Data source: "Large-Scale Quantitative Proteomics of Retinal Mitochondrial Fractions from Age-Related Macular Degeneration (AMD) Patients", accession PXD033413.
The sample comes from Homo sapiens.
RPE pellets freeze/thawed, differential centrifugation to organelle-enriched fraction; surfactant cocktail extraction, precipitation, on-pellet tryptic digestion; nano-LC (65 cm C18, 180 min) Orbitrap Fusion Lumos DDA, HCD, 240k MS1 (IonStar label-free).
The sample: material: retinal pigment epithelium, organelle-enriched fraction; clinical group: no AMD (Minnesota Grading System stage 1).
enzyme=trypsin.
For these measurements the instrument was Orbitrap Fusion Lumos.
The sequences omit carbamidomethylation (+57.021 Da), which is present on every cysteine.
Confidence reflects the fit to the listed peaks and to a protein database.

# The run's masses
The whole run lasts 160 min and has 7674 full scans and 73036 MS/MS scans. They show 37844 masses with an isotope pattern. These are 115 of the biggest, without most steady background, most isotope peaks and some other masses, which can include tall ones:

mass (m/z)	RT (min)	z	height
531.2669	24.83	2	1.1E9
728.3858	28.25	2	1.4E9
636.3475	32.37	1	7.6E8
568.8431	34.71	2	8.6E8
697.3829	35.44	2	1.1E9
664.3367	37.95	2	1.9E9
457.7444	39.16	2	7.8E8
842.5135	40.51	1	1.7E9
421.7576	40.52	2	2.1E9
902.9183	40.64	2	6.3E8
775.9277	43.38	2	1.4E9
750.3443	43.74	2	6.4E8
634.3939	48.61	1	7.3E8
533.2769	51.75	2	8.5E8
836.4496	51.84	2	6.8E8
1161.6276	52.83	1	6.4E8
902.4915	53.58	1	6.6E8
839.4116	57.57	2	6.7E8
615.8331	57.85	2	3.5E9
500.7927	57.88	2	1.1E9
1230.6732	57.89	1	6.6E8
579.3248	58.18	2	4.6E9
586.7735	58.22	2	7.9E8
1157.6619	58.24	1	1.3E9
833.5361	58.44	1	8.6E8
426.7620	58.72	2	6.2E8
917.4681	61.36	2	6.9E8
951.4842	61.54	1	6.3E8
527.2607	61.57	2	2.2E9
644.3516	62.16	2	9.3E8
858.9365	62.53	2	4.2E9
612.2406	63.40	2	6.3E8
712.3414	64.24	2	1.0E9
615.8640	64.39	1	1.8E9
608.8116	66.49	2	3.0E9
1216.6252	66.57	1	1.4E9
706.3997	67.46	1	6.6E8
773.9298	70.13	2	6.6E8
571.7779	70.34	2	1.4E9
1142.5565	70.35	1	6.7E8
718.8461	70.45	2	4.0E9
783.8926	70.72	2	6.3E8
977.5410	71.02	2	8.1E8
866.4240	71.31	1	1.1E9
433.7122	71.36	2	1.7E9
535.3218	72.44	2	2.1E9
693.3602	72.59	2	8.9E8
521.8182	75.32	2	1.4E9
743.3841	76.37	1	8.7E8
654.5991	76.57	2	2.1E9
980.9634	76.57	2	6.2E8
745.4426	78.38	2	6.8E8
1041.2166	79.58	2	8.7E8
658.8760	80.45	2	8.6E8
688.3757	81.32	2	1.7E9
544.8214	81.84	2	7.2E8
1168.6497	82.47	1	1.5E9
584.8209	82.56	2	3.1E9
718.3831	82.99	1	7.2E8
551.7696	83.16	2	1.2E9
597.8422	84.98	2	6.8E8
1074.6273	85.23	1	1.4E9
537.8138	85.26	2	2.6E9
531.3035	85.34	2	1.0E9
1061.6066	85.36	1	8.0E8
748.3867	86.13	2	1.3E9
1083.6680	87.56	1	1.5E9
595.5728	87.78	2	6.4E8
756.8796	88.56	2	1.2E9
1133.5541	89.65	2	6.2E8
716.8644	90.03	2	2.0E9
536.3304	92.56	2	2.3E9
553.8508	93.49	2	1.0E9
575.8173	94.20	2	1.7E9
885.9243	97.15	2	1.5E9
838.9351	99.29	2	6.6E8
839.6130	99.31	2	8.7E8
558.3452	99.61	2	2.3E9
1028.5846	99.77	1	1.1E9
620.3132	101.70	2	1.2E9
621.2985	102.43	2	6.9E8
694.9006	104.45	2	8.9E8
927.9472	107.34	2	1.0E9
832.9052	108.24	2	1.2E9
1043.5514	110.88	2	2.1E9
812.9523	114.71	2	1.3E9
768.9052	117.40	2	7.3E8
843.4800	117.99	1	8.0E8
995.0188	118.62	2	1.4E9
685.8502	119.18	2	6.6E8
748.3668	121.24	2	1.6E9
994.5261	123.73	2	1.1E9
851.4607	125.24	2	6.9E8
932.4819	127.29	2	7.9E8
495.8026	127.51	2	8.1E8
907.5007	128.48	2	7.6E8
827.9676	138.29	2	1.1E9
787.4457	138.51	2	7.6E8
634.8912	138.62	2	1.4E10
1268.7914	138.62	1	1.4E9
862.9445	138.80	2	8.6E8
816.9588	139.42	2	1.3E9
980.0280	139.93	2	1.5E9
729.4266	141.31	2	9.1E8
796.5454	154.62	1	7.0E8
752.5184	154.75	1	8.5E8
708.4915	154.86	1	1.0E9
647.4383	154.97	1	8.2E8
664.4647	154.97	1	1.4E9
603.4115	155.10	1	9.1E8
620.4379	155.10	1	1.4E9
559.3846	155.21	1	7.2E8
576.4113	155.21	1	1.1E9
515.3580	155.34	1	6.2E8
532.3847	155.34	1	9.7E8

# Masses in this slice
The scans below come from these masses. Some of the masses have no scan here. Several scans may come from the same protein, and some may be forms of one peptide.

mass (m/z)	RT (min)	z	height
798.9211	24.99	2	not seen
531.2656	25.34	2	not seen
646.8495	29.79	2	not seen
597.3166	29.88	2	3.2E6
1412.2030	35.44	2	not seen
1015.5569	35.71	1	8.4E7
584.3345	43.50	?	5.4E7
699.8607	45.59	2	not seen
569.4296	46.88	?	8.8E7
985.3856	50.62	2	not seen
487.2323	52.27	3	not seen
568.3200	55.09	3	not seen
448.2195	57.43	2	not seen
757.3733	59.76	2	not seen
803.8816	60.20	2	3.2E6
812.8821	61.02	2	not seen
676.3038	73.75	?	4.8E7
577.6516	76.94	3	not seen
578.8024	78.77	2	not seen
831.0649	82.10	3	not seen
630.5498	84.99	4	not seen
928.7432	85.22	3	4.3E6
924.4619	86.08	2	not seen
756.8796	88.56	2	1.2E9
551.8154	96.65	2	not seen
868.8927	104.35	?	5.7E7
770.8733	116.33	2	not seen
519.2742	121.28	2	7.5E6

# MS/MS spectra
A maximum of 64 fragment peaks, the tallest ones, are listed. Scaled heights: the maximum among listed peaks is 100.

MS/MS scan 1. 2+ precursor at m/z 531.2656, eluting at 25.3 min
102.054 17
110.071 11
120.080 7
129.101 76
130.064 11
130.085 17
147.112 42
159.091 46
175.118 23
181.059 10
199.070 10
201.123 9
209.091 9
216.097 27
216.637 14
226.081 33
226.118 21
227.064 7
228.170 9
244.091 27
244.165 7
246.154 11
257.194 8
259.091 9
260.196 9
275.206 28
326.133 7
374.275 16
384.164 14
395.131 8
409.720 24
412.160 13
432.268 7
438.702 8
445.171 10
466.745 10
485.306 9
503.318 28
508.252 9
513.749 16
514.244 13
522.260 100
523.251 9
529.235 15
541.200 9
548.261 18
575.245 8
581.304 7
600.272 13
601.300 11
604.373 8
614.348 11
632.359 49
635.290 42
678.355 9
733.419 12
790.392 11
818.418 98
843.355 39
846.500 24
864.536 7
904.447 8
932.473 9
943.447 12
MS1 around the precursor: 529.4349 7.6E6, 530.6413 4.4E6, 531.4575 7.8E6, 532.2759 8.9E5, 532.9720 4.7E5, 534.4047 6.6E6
Possible peptides:
#1 ENWEEVKK, 0.99
Protein: Retinoid isomerohydrolase (RPE65, Q16518)
Assigned peaks: 522.260 (precursor-H2O++); 129.101 (y1-H2O); 632.359 (y5); 159.091 (Imm-W); 147.112 (y1); 226.081 (b2-H2O); 275.206 (y2); 503.318 (y4); 244.091 (b2); 216.097 (a2); 409.720 (y6++); 102.054 (a1); 130.085 (y1-NH3); 374.275 (y3); 412.160 (b3-H2O); 614.348 (y5-H2O); 445.171 (WEE internal); 466.745 (y7++); 259.091 (EE internal); 541.200 (b4-H2O); 485.306 (y4-H2O); 228.170 (VK internal); 932.473 (y7); 257.194 (y2-H2O); 227.064 (b2-NH3)

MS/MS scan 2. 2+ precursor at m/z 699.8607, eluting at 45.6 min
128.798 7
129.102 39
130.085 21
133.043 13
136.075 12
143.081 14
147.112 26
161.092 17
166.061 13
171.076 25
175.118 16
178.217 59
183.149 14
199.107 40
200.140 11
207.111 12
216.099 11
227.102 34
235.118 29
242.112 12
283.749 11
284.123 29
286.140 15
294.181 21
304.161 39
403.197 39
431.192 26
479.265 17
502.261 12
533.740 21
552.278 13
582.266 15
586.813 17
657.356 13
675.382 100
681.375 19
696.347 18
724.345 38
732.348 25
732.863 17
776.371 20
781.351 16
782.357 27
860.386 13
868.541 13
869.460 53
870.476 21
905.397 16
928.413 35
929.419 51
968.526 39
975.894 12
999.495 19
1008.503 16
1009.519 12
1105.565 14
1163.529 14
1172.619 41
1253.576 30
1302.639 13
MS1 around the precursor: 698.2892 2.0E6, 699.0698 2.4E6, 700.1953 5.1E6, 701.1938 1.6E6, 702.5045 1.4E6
Possible peptides:
#1 PEGFVGHPVNAFK, 0.99
Protein: Prolyl 4-hydroxylase subunit alpha-1 (P4HA1, P13674)
Assigned peaks: 675.382 (y6); 869.460 (y8); 1172.619 (y11); 199.107 (a2); 129.102 (y1-H2O); 403.197 (a4); 968.526 (y9); 724.345 (b7); 227.102 (b2); 284.123 (b3); 147.112 (y1); 431.192 (b4); 130.085 (y1-NH3); 294.181 (y2); 696.347 (a7); 586.813 (y11++); 479.265 (y4)

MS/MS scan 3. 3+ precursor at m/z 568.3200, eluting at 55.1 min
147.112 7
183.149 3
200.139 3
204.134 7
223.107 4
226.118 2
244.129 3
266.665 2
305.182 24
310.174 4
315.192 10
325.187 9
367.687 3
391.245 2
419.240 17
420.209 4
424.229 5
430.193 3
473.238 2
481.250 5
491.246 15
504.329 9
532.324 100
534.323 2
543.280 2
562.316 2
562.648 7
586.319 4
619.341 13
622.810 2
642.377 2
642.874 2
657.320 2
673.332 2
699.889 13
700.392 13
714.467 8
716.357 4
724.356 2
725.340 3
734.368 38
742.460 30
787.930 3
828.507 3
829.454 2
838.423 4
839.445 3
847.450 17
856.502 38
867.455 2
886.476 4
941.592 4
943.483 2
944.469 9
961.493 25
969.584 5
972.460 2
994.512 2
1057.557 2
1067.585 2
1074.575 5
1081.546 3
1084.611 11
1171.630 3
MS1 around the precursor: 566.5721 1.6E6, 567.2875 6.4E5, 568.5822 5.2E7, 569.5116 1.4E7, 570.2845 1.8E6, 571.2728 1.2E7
Possible peptides:
#1 RYVLPLNIDKADTGK, 0.99
Protein: Retinoid isomerohydrolase (RPE65, Q16518)
Assigned peaks: 532.324 (b4); 734.368 (y7); 856.502 (b7); 742.460 (b6); 961.493 (y9); 305.182 (y3); 419.240 (b3); 847.450 (y8); 491.246 (y5); 700.392 (b12++ 13C); 699.889 (b12++); 619.341 (y6); 1084.611 (b9); 315.192 (b5++); 944.469 (y9-NH3); 325.187 (PLN internal); 504.329 (a4); 714.467 (a6); 147.112 (y1); 204.134 (y2); 562.648 (precursor-NH3+++); 424.229 (y8++); 481.250 (y9++); 1074.575 (y10); 969.584 (b8); 941.592 (a8); 310.174 (y6++); 420.209 (y4); 586.319 (y11++); 716.357 (y7-H2O); 200.139 (KA internal); 828.507 (a7); 430.193 (DKAD internal); 1171.630 (y11); 367.687 (y7++); 244.129 (DK internal); 642.874 (b11++ 13C); 943.483 (y9-H2O); 473.238 (y5-H2O); 642.377 (b11++); 266.665 (b4++); 1067.585 (b9-NH3); 1057.557 (y10-NH3); 562.316 (precursor-H2O+++); 391.245 (a3)

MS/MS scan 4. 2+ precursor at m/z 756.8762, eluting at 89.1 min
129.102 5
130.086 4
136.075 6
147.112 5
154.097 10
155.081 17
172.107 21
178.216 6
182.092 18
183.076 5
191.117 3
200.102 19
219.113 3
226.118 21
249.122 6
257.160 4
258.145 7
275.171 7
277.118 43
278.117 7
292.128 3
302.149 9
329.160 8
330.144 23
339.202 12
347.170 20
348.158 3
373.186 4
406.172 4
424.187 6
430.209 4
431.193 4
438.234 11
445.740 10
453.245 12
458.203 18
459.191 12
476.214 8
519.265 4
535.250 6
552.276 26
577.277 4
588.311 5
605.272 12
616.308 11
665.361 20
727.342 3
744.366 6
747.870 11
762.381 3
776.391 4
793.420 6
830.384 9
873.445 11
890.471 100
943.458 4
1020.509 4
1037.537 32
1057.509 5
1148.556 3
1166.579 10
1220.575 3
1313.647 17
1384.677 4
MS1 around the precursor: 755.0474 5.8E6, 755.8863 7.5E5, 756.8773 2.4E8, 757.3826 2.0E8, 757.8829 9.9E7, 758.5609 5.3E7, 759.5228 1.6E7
Possible peptides:
#1 QAFEFPQINYQK, 0.99
Protein: Retinoid isomerohydrolase (RPE65, Q16518)
Assigned peaks: 890.471 (y7); 277.118 (FE internal); 1037.537 (y8); 552.276 (y4); 330.144 (b3-NH3); 226.118 (PQ internal); 172.107 (a2); 347.170 (b3); 665.361 (y5); 200.102 (b2); 182.092 (b2-H2O); 458.203 (b4-H2O); 1313.647 (y10); 605.272 (b5-H2O); 459.191 (b4-NH3); 453.245 (PQIN internal); 339.202 (PQI internal); 616.308 (PQINY internal); 873.445 (y7-NH3); 438.234 (y3); 747.870 (precursor-H2O++); 445.740 (y7++); 1166.579 (y9); 830.384 (b7-H2O); 329.160 (b3-H2O); 476.214 (b4); 258.145 (y2-NH3); 275.171 (y2); 136.075 (Imm-Y); 793.420 (y6); 249.122 (FE-CO internal); 535.250 (y4-NH3); 744.366 (PQINYQ internal); 424.187 (FEF internal); 147.112 (y1); 1057.509 (b9-H2O); 129.102 (y1-H2O); 183.076 (b2-NH3); 257.160 (y2-H2O); 943.458 (b8-H2O); 373.186 (FPQ internal); 406.172 (NYQ internal); 1384.677 (y11); 130.086 (y1-NH3); 776.391 (y6-NH3); 1020.509 (y8-NH3); 292.128 (YQ internal); 191.117 (AF-CO internal); 219.113 (AF internal); 1220.575 (b10-H2O)

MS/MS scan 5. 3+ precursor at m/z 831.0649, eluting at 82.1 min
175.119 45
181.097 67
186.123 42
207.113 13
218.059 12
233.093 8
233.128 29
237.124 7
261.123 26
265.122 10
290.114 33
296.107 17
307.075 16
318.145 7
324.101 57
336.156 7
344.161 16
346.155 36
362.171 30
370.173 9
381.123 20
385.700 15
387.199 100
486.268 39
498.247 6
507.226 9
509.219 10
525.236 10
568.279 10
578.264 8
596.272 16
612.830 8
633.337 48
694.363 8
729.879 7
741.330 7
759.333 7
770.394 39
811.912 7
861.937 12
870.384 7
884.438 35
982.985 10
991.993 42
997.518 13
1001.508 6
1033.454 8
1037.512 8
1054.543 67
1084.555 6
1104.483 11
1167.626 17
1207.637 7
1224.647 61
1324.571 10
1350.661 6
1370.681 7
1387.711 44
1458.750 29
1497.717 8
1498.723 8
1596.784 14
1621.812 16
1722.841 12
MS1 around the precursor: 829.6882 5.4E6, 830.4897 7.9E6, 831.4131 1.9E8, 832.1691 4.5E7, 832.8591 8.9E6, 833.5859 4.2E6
Possible peptides:
#1 YCGKPYTYAYGLGLNHFVPDR, 0.99
Protein: Retinoid isomerohydrolase (RPE65, Q16518)
Assigned peaks: 387.199 (y3); 1054.543 (y9); 1224.647 (y11); 324.101 (b2); 633.337 (y5); 175.119 (y1); 1387.711 (y12); 186.123 (GK internal); 991.993 (y17++); 486.268 (y4); 770.394 (y6); 346.155 (CGK internal); 884.438 (y7); 362.171 (PYT internal); 1458.750 (y13); 233.128 (PY-CO internal); 261.123 (PY internal); 381.123 (b3); 1167.626 (y10); 296.107 (a2); 596.272 (PYTYA internal); 344.161 (PYT-H2O internal); 1621.812 (y14); 385.700 (y6++); 997.518 (y8); 861.937 (y15++); 1722.841 (y15); 218.059 (CG internal); 1104.483 (b9); 509.219 (b4); 1324.571 (b11); 982.985 (y17-H2O++); 525.236 (PYTY internal); 370.173 (y3-NH3); 1037.512 (y9-NH3); 694.363 (y12++); 612.830 (y11++); 1033.454 (b8); 318.145 (TYA-H2O internal); 336.156 (TYA internal); 1207.637 (y11-NH3); 759.333 (PYTYAY internal); 1370.681 (y12-NH3); 870.384 (b7); 729.879 (y13++); 1084.555 (y19++); 498.247 (NHFV internal)

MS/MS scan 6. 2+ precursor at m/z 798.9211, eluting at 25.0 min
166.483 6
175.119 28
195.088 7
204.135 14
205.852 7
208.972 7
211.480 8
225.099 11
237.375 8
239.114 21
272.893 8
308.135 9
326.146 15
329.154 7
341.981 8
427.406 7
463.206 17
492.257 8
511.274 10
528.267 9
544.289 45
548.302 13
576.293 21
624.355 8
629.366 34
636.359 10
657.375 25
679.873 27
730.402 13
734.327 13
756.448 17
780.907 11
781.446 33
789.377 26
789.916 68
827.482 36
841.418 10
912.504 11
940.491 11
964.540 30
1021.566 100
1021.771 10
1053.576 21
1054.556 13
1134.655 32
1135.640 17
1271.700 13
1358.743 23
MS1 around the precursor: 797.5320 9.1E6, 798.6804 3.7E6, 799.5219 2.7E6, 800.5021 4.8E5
Possible peptides:
#1 HTSHLGHAVLPSNAR, 0.99
Protein: Protein sprouty homolog 1 (SPRY1, O43609)
Assigned peaks: 1021.566 (y10); 789.916 (precursor-H2O++); 544.289 (y5); 827.482 (y8); 1134.655 (y11); 964.540 (y9); 175.119 (y1); 679.873 (y13++); 657.375 (y6); 1358.743 (y13); 576.293 (b5); 239.114 (b2); 1053.576 (b10); 756.448 (y7); 463.206 (b4); 326.146 (b3); 730.402 (y14++); 1271.700 (y12); 548.302 (a5); 225.099 (SH internal); 940.491 (b9); 511.274 (y10++); 636.359 (y12++); 841.418 (b8); 308.135 (b3-H2O); 195.088 (GH internal)

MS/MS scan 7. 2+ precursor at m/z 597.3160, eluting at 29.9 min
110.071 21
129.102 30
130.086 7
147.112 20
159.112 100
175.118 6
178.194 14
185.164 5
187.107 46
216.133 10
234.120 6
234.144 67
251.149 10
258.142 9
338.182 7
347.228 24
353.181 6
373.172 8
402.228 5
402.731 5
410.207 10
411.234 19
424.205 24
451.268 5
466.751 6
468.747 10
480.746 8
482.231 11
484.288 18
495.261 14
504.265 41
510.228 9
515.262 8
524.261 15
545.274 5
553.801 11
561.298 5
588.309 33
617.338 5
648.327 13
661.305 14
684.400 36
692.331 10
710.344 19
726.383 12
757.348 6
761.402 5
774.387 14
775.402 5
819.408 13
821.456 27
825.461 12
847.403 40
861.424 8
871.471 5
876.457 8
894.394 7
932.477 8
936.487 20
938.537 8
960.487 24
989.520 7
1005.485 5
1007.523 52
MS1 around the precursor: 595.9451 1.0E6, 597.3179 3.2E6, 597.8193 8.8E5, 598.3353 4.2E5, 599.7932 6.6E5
Possible peptides:
#1 SVADHSLHLSK, 0.99
Protein: Peroxiredoxin-4 (PRDX4, Q13162)
Assigned peaks: 159.112 (a2); 234.144 (y2); 1007.523 (y9); 187.107 (b2); 504.265 (y9++); 847.403 (b8); 684.400 (y6); 588.309 (precursor-H2O++); 129.102 (y1-H2O); 821.456 (y7); 424.205 (b8++); 347.228 (y3); 960.487 (b9); 110.071 (Imm-H); 936.487 (y8); 147.112 (y1); 411.234 (y7++); 710.344 (b7); 484.288 (y4); 524.261 (b10++); 495.261 (y9-H2O++); 819.408 (a8); 482.231 (a5); 553.801 (y10++); 251.149 (LH internal); 468.747 (y8++); 692.331 (b7-H2O); 216.133 (y2-H2O); 510.228 (b5); 258.142 (b3); 373.172 (b4); 515.262 (b10-H2O++); 480.746 (b9++); 338.182 (HSL internal); 989.520 (y9-H2O); 130.086 (y1-NH3); 451.268 (SLHL internal); 402.228 (y7-H2O++)

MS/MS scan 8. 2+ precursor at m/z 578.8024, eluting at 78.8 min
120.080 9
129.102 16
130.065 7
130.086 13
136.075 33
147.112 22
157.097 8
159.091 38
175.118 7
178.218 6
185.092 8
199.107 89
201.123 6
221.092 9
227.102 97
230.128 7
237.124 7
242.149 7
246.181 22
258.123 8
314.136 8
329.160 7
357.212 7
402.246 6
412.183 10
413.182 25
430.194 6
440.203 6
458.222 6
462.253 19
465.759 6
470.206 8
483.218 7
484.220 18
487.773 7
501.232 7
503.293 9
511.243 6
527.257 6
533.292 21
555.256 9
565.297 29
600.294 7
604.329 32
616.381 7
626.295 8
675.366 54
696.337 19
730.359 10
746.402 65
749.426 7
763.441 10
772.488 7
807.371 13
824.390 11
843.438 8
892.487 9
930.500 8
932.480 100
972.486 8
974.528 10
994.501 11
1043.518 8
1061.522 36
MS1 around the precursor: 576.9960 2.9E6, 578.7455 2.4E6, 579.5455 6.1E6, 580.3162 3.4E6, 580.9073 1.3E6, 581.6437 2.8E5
Possible peptides:
#1 YTEFLTGLGR, 0.90
Protein: Tuberin (TSC2, P49815)
Assigned peaks: 136.075 (Imm-Y); 763.441 (y7); 503.293 (y5); 892.487 (y8); 120.080 (Imm-F); 175.118 (y1); 237.124 (a2); 616.381 (y6); 402.246 (y4)
Another precursor seems to contribute: YGIQMPSFSK/2 at m/z 579.29, with 147.112 (y1); 221.092 (b2); 565.297 (y5); 696.337 (y6); 824.390 (y7); 994.501 (y9)

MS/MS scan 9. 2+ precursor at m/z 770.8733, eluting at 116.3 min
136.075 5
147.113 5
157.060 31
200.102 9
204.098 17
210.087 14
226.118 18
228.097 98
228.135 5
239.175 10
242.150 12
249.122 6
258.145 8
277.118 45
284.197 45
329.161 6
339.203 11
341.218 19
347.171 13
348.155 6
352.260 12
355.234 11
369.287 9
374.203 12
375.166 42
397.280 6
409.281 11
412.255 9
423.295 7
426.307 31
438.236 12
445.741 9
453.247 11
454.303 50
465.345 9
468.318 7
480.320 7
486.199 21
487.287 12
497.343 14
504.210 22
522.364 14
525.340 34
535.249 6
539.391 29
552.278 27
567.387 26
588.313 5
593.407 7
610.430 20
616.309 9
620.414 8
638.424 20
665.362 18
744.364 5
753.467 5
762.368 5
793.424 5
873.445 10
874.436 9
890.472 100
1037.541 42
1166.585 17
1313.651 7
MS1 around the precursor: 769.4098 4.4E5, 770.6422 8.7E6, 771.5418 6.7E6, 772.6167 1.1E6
Relative to scan 4, this peptide measures about 27.99 Da heavier. Recurring here: scan 4's y4, y5, y6, y7, y7++, y8, y9 and y10. Shifted by that mass: that scan's b2 to 228.097, b3 to 375.166, b4 to 504.210.
Possible peptides:
#1 (+27.99)-QAFEFPQINYQK, 0.90
Protein: Retinoid isomerohydrolase (RPE65, Q16518)
Assigned peaks: 890.472 (y7); 228.097 (b2); 277.118 (FE internal); 375.166 (b3); 1037.541 (y8); 157.060 (b1); 552.278 (y4); 504.210 (b4); 486.199 (b4-H2O); 226.118 (PQ internal); 665.362 (y5); 1166.585 (y9); 210.087 (b2-H2O); 347.171 (a3); 438.236 (y3); 242.150 (QI internal); 339.203 (PQI internal); 453.247 (PQIN internal); 873.445 (y7-NH3); 616.309 (PQINY internal); 200.102 (a2); 445.741 (y7++); 258.145 (y2-NH3); 1313.651 (y10); 348.155 (AFE internal); 535.249 (y4-NH3); 249.122 (FE-CO internal); 136.075 (Imm-Y); 147.113 (y1); 744.364 (PQINYQ internal); 228.135 (IN internal); 793.424 (y6); 762.368 (precursor-NH3++)

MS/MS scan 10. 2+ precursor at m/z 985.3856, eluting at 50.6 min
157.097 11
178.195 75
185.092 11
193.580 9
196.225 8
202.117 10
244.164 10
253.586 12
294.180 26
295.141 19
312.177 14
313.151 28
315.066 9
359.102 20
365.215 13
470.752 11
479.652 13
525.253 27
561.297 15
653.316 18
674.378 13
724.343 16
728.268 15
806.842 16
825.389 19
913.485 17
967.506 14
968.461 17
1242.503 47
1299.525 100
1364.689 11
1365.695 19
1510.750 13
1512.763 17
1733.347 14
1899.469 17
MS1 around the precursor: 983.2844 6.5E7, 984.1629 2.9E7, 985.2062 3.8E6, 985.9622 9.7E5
Possible peptides:
#1 (-17.03)-QCSPSQGPCCTAQCAFK, 0.99
Protein: Disintegrin and metalloproteinase domain-containing protein 10 (ADAM10, O14672)
Assigned peaks: 1299.525 (y11); 1242.503 (y10); 313.151 (PSQ internal); 525.253 (y4); 294.180 (y2); 359.102 (b3); 295.141 (PSQ-H2O internal); 825.389 (y7); 653.316 (y5); 724.343 (y6); 728.268 (b7); 365.215 (y3); 185.092 (SP internal); 157.097 (SP-CO internal)

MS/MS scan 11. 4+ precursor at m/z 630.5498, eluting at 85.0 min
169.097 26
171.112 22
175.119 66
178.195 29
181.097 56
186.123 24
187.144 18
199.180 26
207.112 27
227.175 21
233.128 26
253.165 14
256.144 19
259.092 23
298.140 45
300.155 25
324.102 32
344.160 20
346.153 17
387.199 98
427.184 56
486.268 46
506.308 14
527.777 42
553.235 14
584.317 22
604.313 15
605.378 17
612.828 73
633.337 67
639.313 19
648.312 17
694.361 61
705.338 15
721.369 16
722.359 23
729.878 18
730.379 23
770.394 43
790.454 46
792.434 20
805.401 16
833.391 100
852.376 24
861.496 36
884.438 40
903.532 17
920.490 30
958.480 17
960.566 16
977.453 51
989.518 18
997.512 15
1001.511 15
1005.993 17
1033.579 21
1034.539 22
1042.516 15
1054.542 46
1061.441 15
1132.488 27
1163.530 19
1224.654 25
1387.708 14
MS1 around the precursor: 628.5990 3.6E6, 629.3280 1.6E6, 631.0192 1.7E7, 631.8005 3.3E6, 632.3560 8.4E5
Against scan 5, this peptide measures about 28.00 Da heavier. The peaks in common include scan 5's y7, y8, y9, y11, y11++, y12, y12++ and y13++. Shifted by that mass, divided by the ion's charge: that scan's b8 to 1061.441, b9 to 1132.488, y17++ to 1005.993.
Possible peptides:
#1 YCGKPYT(+27.99)YAYGLGLNHFVPDR, 0.70
Protein: Retinoid isomerohydrolase (RPE65, Q16518), if the peptide is right
Assigned peaks: 387.199 (y3); 612.828 (y11++); 633.337 (y5); 175.119 (y1); 694.361 (y12++); 486.268 (y4); 1054.542 (y9); 770.394 (y6); 527.777 (y9++); 884.438 (y7); 324.102 (b2); 1132.488 (b9); 1224.654 (y11); 186.123 (GK internal); 730.379 (y13++ 13C); 171.112 (GL internal); 584.317 (y10++); 729.878 (y13++); 346.153 (CGK internal); 1005.993 (y17++); 721.369 (y13-NH3++); 997.512 (y8); 1061.441 (b8); 604.313 (y11-NH3++); 1387.708 (y12)

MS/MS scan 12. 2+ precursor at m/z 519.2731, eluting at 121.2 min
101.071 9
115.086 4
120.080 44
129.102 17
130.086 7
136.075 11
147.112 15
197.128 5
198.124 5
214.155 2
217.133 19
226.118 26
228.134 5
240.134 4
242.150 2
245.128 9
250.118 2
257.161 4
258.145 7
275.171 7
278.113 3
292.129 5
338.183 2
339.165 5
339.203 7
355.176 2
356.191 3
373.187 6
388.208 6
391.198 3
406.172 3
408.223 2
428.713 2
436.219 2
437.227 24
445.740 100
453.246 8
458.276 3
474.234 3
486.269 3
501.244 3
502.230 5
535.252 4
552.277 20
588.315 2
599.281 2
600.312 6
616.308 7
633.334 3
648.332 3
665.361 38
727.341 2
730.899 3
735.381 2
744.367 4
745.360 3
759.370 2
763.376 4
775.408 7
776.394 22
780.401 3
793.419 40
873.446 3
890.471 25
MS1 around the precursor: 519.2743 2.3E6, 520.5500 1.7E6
Against scan 4, this peptide measures about 475.21 Da lighter. Shared peaks include scan 4's y1, y2, y4, y5, y6, y7 and y7++.
Possible peptides:
#1 FPQINYQK, 0.99
Protein: Retinoid isomerohydrolase (RPE65, Q16518)
Assigned peaks: 445.740 (y7++); 120.080 (Imm-F); 793.419 (y6); 665.361 (y5); 226.118 (PQ internal); 890.471 (y7); 437.227 (y7-NH3++); 776.394 (y6-NH3); 552.277 (y4); 217.133 (a2); 129.102 (y1-H2O); 147.112 (y1); 136.075 (Imm-Y); 245.128 (b2); 101.071 (Imm-Q); 453.246 (PQIN internal); 258.145 (y2-NH3); 275.171 (y2); 130.086 (y1-NH3); 616.308 (PQINY internal); 339.203 (PQI internal); 373.187 (b3); 600.312 (b5); 228.134 (IN internal); 198.124 (PQ-CO internal); 292.129 (YQ internal); 744.367 (PQINYQ internal); 535.252 (y4-NH3); 763.376 (b6); 257.161 (y2-H2O); 406.172 (NYQ internal); 278.113 (NY internal); 356.191 (QIN internal); 648.332 (y5-NH3); 745.360 (b6-H2O); 486.269 (b4); 458.276 (a4); 873.446 (y7-NH3); 391.198 (INY internal); 214.155 (QI-CO internal); 355.176 (b3-H2O); 242.150 (QI internal); 250.118 (NY-CO internal); 735.381 (a6)

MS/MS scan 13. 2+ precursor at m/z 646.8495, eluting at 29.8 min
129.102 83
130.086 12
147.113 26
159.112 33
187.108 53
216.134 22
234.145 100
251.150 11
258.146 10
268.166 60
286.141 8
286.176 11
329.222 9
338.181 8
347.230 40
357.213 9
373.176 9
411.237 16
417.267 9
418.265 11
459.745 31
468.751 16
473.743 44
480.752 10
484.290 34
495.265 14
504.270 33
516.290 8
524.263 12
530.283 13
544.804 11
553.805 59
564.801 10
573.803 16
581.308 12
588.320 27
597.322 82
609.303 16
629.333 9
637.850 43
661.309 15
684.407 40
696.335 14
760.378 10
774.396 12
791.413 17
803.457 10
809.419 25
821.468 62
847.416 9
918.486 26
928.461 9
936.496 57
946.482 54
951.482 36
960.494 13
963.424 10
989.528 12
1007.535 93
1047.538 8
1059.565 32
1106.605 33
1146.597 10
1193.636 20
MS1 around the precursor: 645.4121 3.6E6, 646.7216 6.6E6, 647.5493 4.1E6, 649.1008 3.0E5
Against scan 7, the neutral mass is about 99.07 Da heavier. The peaks in common include that scan's y6, y7, y7++, y8, y8++, y9, y9++ and y10++. Shifted by that mass: that scan's b2 to 286.176 (b3 here), b3 to 357.213 (b4 here), b5 to 609.303 (b6 here), b7 to 809.419 (b8 here), b8 to 946.482 (b9 here).
Possible peptides:
#1 VSVADHSLHLSK, 0.99
Protein: Peroxiredoxin-4 (PRDX4, Q13162)
Assigned peaks: 234.145 (y2); 1007.535 (y9); 129.102 (y1-H2O); 597.322 (y11++); 821.468 (y7); 268.166 (b3-H2O); 553.805 (y10++); 936.496 (y8); 946.482 (b9); 187.108 (b2); 473.743 (b9++); 637.850 (precursor-H2O++); 347.230 (y3); 684.407 (y6); 484.290 (y4); 504.270 (y9++); 159.112 (a2); 1106.605 (y10); 1059.565 (b10); 459.745 (y8-H2O++); 588.320 (y11-H2O++); 918.486 (y8-H2O); 147.113 (y1); 809.419 (b8); 216.134 (y2-H2O); 1193.636 (y11); 791.413 (b8-H2O); 573.803 (b11++); 609.303 (b6); 468.751 (y8++); 411.237 (y7++); 495.265 (y9-H2O++); 696.335 (b7); 530.283 (b10++); 130.086 (y1-NH3); 989.528 (y9-H2O); 581.308 (a6); 544.804 (y10-H2O++); 286.176 (b3); 251.150 (LH internal); 258.146 (SVA internal); 1146.597 (b11); 803.457 (y7-H2O); 564.801 (b11-H2O++); 373.176 (SVAD internal); 928.461 (b9-H2O); 357.213 (b4); 329.222 (y3-H2O); 286.141 (VAD internal)

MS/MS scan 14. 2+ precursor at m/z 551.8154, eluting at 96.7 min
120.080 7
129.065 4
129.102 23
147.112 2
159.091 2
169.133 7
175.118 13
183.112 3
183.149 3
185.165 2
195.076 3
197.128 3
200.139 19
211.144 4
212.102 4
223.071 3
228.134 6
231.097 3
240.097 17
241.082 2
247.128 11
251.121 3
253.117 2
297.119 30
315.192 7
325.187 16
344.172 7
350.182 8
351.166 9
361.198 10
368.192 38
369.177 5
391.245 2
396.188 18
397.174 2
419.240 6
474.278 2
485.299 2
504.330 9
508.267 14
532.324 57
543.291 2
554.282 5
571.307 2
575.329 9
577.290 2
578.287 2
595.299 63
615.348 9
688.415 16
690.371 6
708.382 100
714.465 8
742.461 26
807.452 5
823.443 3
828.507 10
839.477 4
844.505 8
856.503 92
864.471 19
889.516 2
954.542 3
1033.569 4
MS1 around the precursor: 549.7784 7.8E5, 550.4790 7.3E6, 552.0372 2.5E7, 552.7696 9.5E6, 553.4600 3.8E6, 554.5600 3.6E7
Compared with scan 3, this peptide measures about 600.32 Da lighter. The peaks in common include that scan's b3, b4, b5++, b6 and b7. Shifted by that mass: scan 3's y8 to 247.128 (y2 here), y11 to 571.307 (y5 here).
Possible peptides:
#1 RYVLPLNID, 0.99
Protein: Retinoid isomerohydrolase (RPE65, Q16518)
Assigned peaks: 856.503 (b7); 532.324 (b4); 742.461 (b6); 325.187 (PLN internal); 247.128 (y2); 828.507 (a7); 504.330 (a4); 714.465 (a6); 315.192 (b5++); 419.240 (b3); 554.282 (y5-NH3); 839.477 (b7-NH3); 391.245 (a3); 485.299 (b8++); 571.307 (y5)

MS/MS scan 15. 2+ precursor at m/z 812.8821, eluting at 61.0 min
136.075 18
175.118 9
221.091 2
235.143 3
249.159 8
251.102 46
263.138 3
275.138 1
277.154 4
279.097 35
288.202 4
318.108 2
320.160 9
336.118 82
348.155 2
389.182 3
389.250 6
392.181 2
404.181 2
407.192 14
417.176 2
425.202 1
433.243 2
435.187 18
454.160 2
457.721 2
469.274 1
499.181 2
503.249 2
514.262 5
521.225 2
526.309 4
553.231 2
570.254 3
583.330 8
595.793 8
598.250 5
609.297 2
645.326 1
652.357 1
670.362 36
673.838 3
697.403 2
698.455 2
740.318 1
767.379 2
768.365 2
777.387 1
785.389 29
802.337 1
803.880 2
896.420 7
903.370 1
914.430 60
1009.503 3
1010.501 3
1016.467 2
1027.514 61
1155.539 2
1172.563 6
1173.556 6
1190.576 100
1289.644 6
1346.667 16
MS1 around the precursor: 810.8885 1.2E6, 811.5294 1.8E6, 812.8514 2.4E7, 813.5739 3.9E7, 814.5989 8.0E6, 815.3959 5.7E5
Possible peptides:
#1 DYGVYLEDSGHTLR, 0.99
Protein: Peroxiredoxin-4 (PRDX4, Q13162)
Assigned peaks: 1190.576 (y10); 336.118 (b3); 1027.514 (y9); 914.430 (y8); 251.102 (a2); 670.362 (y6); 279.097 (b2); 785.389 (y7); 136.075 (Imm-Y); 435.187 (b4); 1346.667 (y12); 407.192 (a4); 175.118 (y1); 320.160 (YGV internal); 595.793 (y10++); 249.159 (YL-CO internal); 583.330 (y5); 896.420 (y8-H2O); 1173.556 (y10-NH3); 1289.644 (y11); 1172.563 (y10-H2O); 389.250 (y3); 598.250 (b5); 514.262 (y9++); 277.154 (YL internal); 526.309 (y4); 288.202 (y2); 673.838 (y12++); 570.254 (a5); 1010.501 (y9-H2O 13C); 1009.503 (y9-H2O); 263.138 (VY internal); 235.143 (VY-CO internal); 768.365 (y7-NH3); 221.091 (YG internal); 318.108 (b3-H2O); 457.721 (y8++); 803.880 (precursor-H2O++); 521.225 (YLED internal); 433.243 (GVYL internal); 767.379 (y7-H2O); 417.176 (b4-H2O); 645.326 (y11++); 652.357 (y6-H2O)

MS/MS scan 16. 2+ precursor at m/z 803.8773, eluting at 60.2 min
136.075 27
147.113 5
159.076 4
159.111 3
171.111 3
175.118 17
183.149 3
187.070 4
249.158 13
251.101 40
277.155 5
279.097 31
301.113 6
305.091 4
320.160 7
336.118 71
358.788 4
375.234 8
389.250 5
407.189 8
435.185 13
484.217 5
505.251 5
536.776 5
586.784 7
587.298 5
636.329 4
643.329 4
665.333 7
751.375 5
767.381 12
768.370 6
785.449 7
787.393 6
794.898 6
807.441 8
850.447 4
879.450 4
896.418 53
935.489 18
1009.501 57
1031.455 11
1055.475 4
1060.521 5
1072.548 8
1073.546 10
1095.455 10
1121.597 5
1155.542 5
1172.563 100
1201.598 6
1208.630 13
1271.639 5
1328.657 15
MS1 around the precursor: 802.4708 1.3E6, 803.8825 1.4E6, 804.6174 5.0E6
Relative to scan 15, the neutral mass is about 18.01 Da lighter. Shared peaks include that scan's b2, b3, b4, y1 and y3. Shifted by that mass, divided by the ion's charge: scan 15's y7 to 767.381, y8 to 896.418, y9 to 1009.501, y9++ to 505.251, y10 to 1172.563.
Possible peptides:
#1 DYGVYLED(-18.01)SGHTLR, 0.65
#2 DYGVYLEDS(-18.01)GHTLR, 0.20
Same sequence; the site is what is uncertain.
Protein: Peroxiredoxin-4 (PRDX4, Q13162)
Assigned peaks for the leading candidate: 1172.563 (y10); 336.118 (b3); 1009.501 (y9); 896.418 (y8); 251.101 (a2); 279.097 (b2); 136.075 (Imm-Y); 175.118 (y1); 1328.657 (y12); 435.185 (b4); 249.158 (YL-CO internal); 767.381 (y7); 407.189 (a4); 320.160 (YGV internal); 586.784 (y10++); 277.155 (YL internal); 1271.639 (y11); 1155.542 (y10-NH3); 505.251 (y9++); 389.250 (y3); 636.329 (y11++)

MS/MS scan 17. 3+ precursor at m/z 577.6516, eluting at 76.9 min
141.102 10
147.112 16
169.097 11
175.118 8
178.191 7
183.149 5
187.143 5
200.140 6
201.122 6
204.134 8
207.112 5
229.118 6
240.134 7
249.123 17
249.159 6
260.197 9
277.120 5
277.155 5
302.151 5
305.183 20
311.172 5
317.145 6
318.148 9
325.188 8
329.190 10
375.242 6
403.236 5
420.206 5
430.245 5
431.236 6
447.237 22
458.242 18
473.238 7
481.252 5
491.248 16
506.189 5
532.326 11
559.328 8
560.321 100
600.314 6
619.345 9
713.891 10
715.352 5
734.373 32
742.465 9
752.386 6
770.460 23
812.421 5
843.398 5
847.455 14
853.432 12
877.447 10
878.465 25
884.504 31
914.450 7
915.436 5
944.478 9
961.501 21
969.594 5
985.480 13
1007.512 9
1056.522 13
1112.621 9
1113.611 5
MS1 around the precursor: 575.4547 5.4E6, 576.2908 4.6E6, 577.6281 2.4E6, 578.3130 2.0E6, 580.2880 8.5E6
Compared with scan 3, this peptide measures about 27.99 Da heavier. Recurring here: that scan's y3, y4, y5, y6, y7, y8, y9 and y9++. Moved by the same mass, divided by the ion's charge: that scan's b3 to 447.237, b4 to 560.321, b5++ to 329.190, b6 to 770.460, b7 to 884.504.
Possible peptides:
#1 (+27.99)-RYVLPLNIDKADTGK, 0.80
Protein: Retinoid isomerohydrolase (RPE65, Q16518), if the peptide is right
Assigned peaks: 560.321 (b4); 734.373 (y7); 884.504 (b7); 770.460 (b6); 447.237 (b3); 961.501 (y9); 305.183 (y3); 491.248 (y5); 147.112 (y1); 847.455 (y8); 532.326 (a4); 329.190 (b5++); 713.891 (b12++); 619.345 (y6); 742.465 (a6); 1112.621 (b9); 944.478 (y9-NH3); 204.134 (y2); 325.188 (PLN internal); 473.238 (y5-H2O); 200.140 (KA internal); 201.122 (ID-CO internal); 229.118 (ID internal); 481.252 (y9++); 420.206 (y4)

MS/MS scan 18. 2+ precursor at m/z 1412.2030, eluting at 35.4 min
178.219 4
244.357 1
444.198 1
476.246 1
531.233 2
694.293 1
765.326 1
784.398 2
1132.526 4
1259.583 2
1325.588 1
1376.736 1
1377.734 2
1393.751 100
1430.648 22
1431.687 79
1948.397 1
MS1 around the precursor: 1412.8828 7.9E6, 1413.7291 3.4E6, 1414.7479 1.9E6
Possible peptides: no reliable match

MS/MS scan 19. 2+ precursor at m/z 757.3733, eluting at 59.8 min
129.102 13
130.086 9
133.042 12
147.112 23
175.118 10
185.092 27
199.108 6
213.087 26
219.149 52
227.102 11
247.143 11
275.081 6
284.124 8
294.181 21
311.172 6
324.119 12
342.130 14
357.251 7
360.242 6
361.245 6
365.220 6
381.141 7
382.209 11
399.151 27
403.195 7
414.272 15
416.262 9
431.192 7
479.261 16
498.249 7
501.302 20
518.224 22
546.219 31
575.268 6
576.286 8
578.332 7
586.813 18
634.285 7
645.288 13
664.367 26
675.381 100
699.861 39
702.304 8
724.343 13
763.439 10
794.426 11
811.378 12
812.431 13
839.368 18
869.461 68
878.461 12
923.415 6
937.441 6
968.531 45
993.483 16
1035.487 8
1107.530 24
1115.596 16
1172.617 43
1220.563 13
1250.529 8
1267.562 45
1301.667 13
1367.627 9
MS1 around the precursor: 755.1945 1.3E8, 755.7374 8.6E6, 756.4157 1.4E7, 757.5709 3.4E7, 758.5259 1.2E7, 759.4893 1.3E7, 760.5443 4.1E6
Against scan 2, this peptide measures about 115.03 Da heavier. Shared peaks include scan 2's y1, y2, y4, y6, y8, y9, y11 and y11++. Shifted by that mass: scan 2's b2 to 342.130 (b3 here), b3 to 399.151 (b4 here), b4 to 546.219 (b5 here), b7 to 839.368 (b8 here).
Possible peptides:
#1 DPEGFVGHPVNAFK, 0.99
Protein: Prolyl 4-hydroxylase subunit alpha-1 (P4HA1, P13674)
Assigned peaks: 675.381 (y6); 869.461 (y8); 219.149 (FV-CO internal); 968.531 (y9); 1172.617 (y11); 699.861 (y13++); 546.219 (b5); 399.151 (b4); 185.092 (a2); 213.087 (b2); 147.112 (y1); 518.224 (a5); 294.181 (y2); 586.813 (y11++); 839.368 (b8); 479.261 (y4); 1115.596 (y10); 342.130 (b3); 129.102 (y1-H2O); 645.288 (b6); 1301.667 (y12); 1220.563 (b12); 324.119 (b3-H2O); 382.209 (PVNA internal); 227.102 (PE internal); 247.143 (FV internal); 130.086 (y1-NH3); 1367.627 (b13); 702.304 (b7); 1035.487 (b10); 284.124 (PEG internal); 578.332 (y5); 431.192 (PEGF internal); 381.141 (b4-H2O); 365.220 (y3); 199.108 (PE-CO internal); 575.268 (b11++); 311.172 (PVN internal)

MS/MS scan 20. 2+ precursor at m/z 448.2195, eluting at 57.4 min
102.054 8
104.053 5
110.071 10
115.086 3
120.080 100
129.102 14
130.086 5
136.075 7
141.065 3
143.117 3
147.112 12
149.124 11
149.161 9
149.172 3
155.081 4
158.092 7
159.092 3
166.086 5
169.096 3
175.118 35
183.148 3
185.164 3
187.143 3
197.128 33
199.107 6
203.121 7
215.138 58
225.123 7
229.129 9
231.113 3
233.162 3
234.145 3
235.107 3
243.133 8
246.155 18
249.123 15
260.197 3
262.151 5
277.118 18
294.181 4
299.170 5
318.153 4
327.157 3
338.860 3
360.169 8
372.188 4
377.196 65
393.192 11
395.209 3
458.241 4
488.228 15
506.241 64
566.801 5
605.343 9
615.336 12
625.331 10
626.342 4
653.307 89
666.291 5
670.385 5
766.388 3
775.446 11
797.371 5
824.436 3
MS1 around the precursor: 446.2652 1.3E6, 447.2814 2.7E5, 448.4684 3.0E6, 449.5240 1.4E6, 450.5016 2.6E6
Possible peptides:
#1 ELFEMAR, 0.99
Protein: 26S proteasome regulatory subunit 7 (PSMC2, P35998)
Assigned peaks: 120.080 (Imm-F); 653.307 (y5); 377.196 (y3); 506.241 (y4); 215.138 (a2); 175.118 (y1); 277.118 (FE internal); 246.155 (y2); 488.228 (y4-H2O); 249.123 (FE-CO internal); 229.129 (y2-NH3); 243.133 (b2); 102.054 (a1); 360.169 (y3-NH3); 225.123 (b2-H2O); 158.092 (y1-NH3); 104.053 (Imm-M); 372.188 (b3-H2O); 318.153 (y5-H2O++); 327.157 (y5++); 766.388 (y6)

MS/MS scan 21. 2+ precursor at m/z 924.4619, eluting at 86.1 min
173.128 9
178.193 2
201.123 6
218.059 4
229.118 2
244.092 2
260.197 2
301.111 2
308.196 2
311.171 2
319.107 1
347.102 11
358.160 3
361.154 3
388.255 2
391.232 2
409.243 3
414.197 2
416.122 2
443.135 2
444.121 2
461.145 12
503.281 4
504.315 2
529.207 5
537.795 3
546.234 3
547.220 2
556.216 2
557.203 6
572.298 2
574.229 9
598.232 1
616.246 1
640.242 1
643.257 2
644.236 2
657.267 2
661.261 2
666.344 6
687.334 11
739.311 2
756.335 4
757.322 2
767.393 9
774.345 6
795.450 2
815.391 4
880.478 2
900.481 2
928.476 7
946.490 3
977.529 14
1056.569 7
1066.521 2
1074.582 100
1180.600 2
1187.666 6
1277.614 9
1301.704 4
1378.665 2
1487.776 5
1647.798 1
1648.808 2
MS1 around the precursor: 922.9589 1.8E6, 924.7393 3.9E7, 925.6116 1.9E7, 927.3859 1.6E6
Possible peptides:
#1 TVCGENLPPLTYDQLK, 0.99
Protein: Lanosterol 14-alpha demethylase (CYP51A1, Q16850)
Assigned peaks: 1074.582 (y9); 977.529 (y8); 461.145 (CGEN internal); 347.102 (CGE internal); 687.334 (PPLTYD internal); 767.393 (y6); 173.128 (a2); 1056.569 (y9-H2O); 774.345 (b7); 666.344 (y5); 1187.666 (y10); 201.123 (b2); 529.207 (b5-H2O); 1487.776 (y13); 503.281 (y4); 756.335 (b7-H2O); 218.059 (CG internal); 1301.704 (y11); 409.243 (PPLT internal); 361.154 (b3); 537.795 (y9++); 757.322 (b7-NH3); 880.478 (y7); 661.261 (b6); 644.236 (b6-NH3); 260.197 (y2); 547.220 (b5); 414.197 (GENL internal); 308.196 (LPP internal); 1648.808 (y14 13C); 388.255 (y3); 301.111 (GEN internal); 244.092 (EN internal); 1647.798 (y14)
Another precursor seems to contribute: DLELTPNSGTLCGSLSGK/2 at m/z 924.95, with 229.118 (b2); 358.160 (b3); 1066.521 (y11); 1277.614 (y13); 1378.665 (y14)

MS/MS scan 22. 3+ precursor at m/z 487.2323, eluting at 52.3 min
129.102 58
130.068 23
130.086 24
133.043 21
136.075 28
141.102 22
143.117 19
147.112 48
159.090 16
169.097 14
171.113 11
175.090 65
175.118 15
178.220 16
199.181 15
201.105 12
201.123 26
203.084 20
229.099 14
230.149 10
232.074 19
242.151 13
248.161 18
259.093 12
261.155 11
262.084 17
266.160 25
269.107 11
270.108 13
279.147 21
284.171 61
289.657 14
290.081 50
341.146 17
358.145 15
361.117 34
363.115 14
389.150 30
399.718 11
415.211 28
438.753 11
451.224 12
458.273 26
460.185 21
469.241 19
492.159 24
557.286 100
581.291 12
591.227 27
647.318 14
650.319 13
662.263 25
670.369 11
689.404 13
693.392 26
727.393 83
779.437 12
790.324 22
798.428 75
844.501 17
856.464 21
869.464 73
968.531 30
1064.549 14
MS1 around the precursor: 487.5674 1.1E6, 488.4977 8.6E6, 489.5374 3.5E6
Possible peptides:
#1 MACEVAAGLAAMHK, 0.99
Protein: Serine/threonine-protein kinase LMTK2 (LMTK2, Q8IWU2)
Assigned peaks: 557.286 (y5); 727.393 (y7); 798.428 (y8); 869.464 (y9); 175.090 (a2); 284.171 (y2); 129.102 (y1-H2O); 290.081 (CE internal); 147.112 (y1); 361.117 (ACE internal); 389.150 (CEV internal); 968.531 (y10); 415.211 (y3); 591.227 (b5); 266.160 (y2-H2O); 662.263 (b6); 130.086 (y1-NH3); 492.159 (b4); 790.324 (b8); 133.043 (Imm-C(cam)); 279.147 (y5++); 460.185 (ACEV internal); 203.084 (b2); 232.074 (AC internal); 143.117 (VA-CO internal); 262.084 (CE-CO internal); 363.115 (b3); 242.151 (VAA internal); 670.369 (y6); 399.718 (y8++); 171.113 (VA internal); 269.107 (MH internal)

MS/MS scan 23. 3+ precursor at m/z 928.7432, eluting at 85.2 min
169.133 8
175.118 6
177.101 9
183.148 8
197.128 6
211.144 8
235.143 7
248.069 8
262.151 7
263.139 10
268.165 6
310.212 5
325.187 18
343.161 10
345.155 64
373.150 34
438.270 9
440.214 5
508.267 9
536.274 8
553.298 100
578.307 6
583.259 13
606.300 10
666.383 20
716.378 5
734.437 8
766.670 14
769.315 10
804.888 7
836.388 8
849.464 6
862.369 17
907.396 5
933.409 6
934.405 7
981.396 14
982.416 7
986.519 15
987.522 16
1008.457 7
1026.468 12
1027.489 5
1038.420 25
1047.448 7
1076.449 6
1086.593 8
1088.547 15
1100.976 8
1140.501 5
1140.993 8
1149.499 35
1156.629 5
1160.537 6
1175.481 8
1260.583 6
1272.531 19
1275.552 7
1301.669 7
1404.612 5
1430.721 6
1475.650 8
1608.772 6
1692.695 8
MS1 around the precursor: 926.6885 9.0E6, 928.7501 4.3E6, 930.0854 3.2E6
Possible peptides: no confident match

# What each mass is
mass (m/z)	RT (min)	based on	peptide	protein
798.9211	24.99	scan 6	HTSHLGHAVLPSNAR	SPRY1
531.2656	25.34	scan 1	ENWEEVKK	RPE65
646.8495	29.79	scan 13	VSVADHSLHLSK	PRDX4
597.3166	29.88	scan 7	SVADHSLHLSK	PRDX4
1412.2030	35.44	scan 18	not assigned	-
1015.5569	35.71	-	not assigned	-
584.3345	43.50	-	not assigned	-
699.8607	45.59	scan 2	PEGFVGHPVNAFK	P4HA1
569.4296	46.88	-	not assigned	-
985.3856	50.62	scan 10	(-17.03)-QCSPSQGPCCTAQCAFK	ADAM10
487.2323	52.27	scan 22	MACEVAAGLAAMHK	LMTK2
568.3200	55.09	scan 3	RYVLPLNIDKADTGK	RPE65
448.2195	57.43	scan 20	ELFEMAR	PSMC2
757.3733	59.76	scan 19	DPEGFVGHPVNAFK	P4HA1
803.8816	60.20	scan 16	DYGVYLED(-18.01)SGHTLR (site uncertain)	PRDX4
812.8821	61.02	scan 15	DYGVYLEDSGHTLR	PRDX4
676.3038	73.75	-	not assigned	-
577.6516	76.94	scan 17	(+27.99)-RYVLPLNIDKADTGK (uncertain)	RPE65, if the peptide is right
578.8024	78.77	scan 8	YTEFLTGLGR	TSC2
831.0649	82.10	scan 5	YCGKPYTYAYGLGLNHFVPDR	RPE65
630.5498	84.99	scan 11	YCGKPYT(+27.99)YAYGLGLNHFVPDR (uncertain)	RPE65, if the peptide is right
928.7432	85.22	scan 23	not assigned	-
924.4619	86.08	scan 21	TVCGENLPPLTYDQLK	CYP51A1
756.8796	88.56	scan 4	QAFEFPQINYQK	RPE65
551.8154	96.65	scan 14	RYVLPLNID	RPE65
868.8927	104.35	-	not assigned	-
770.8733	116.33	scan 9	(+27.99)-QAFEFPQINYQK	RPE65
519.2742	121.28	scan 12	FPQINYQK	RPE65

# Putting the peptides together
- Scans 1, 3, 4, 5, 9, 12 and 14: 6 peptides of Retinoid isomerohydrolase (RPE65, Q16518). These scans cover residues 348-355, 367-381 and 414-446 of its 533 residues. Scans 11 and 17 may belong here too.
- Scans 2 and 19: 2 peptides of Prolyl 4-hydroxylase subunit alpha-1 (P4HA1, P13674). These scans cover residues 73-86 of its 534 residues.
- Scans 7, 13, 15 and 16: 3 peptides of Peroxiredoxin-4 (PRDX4, Q13162). These scans cover residues 67-78 and 187-200 of its 271 residues.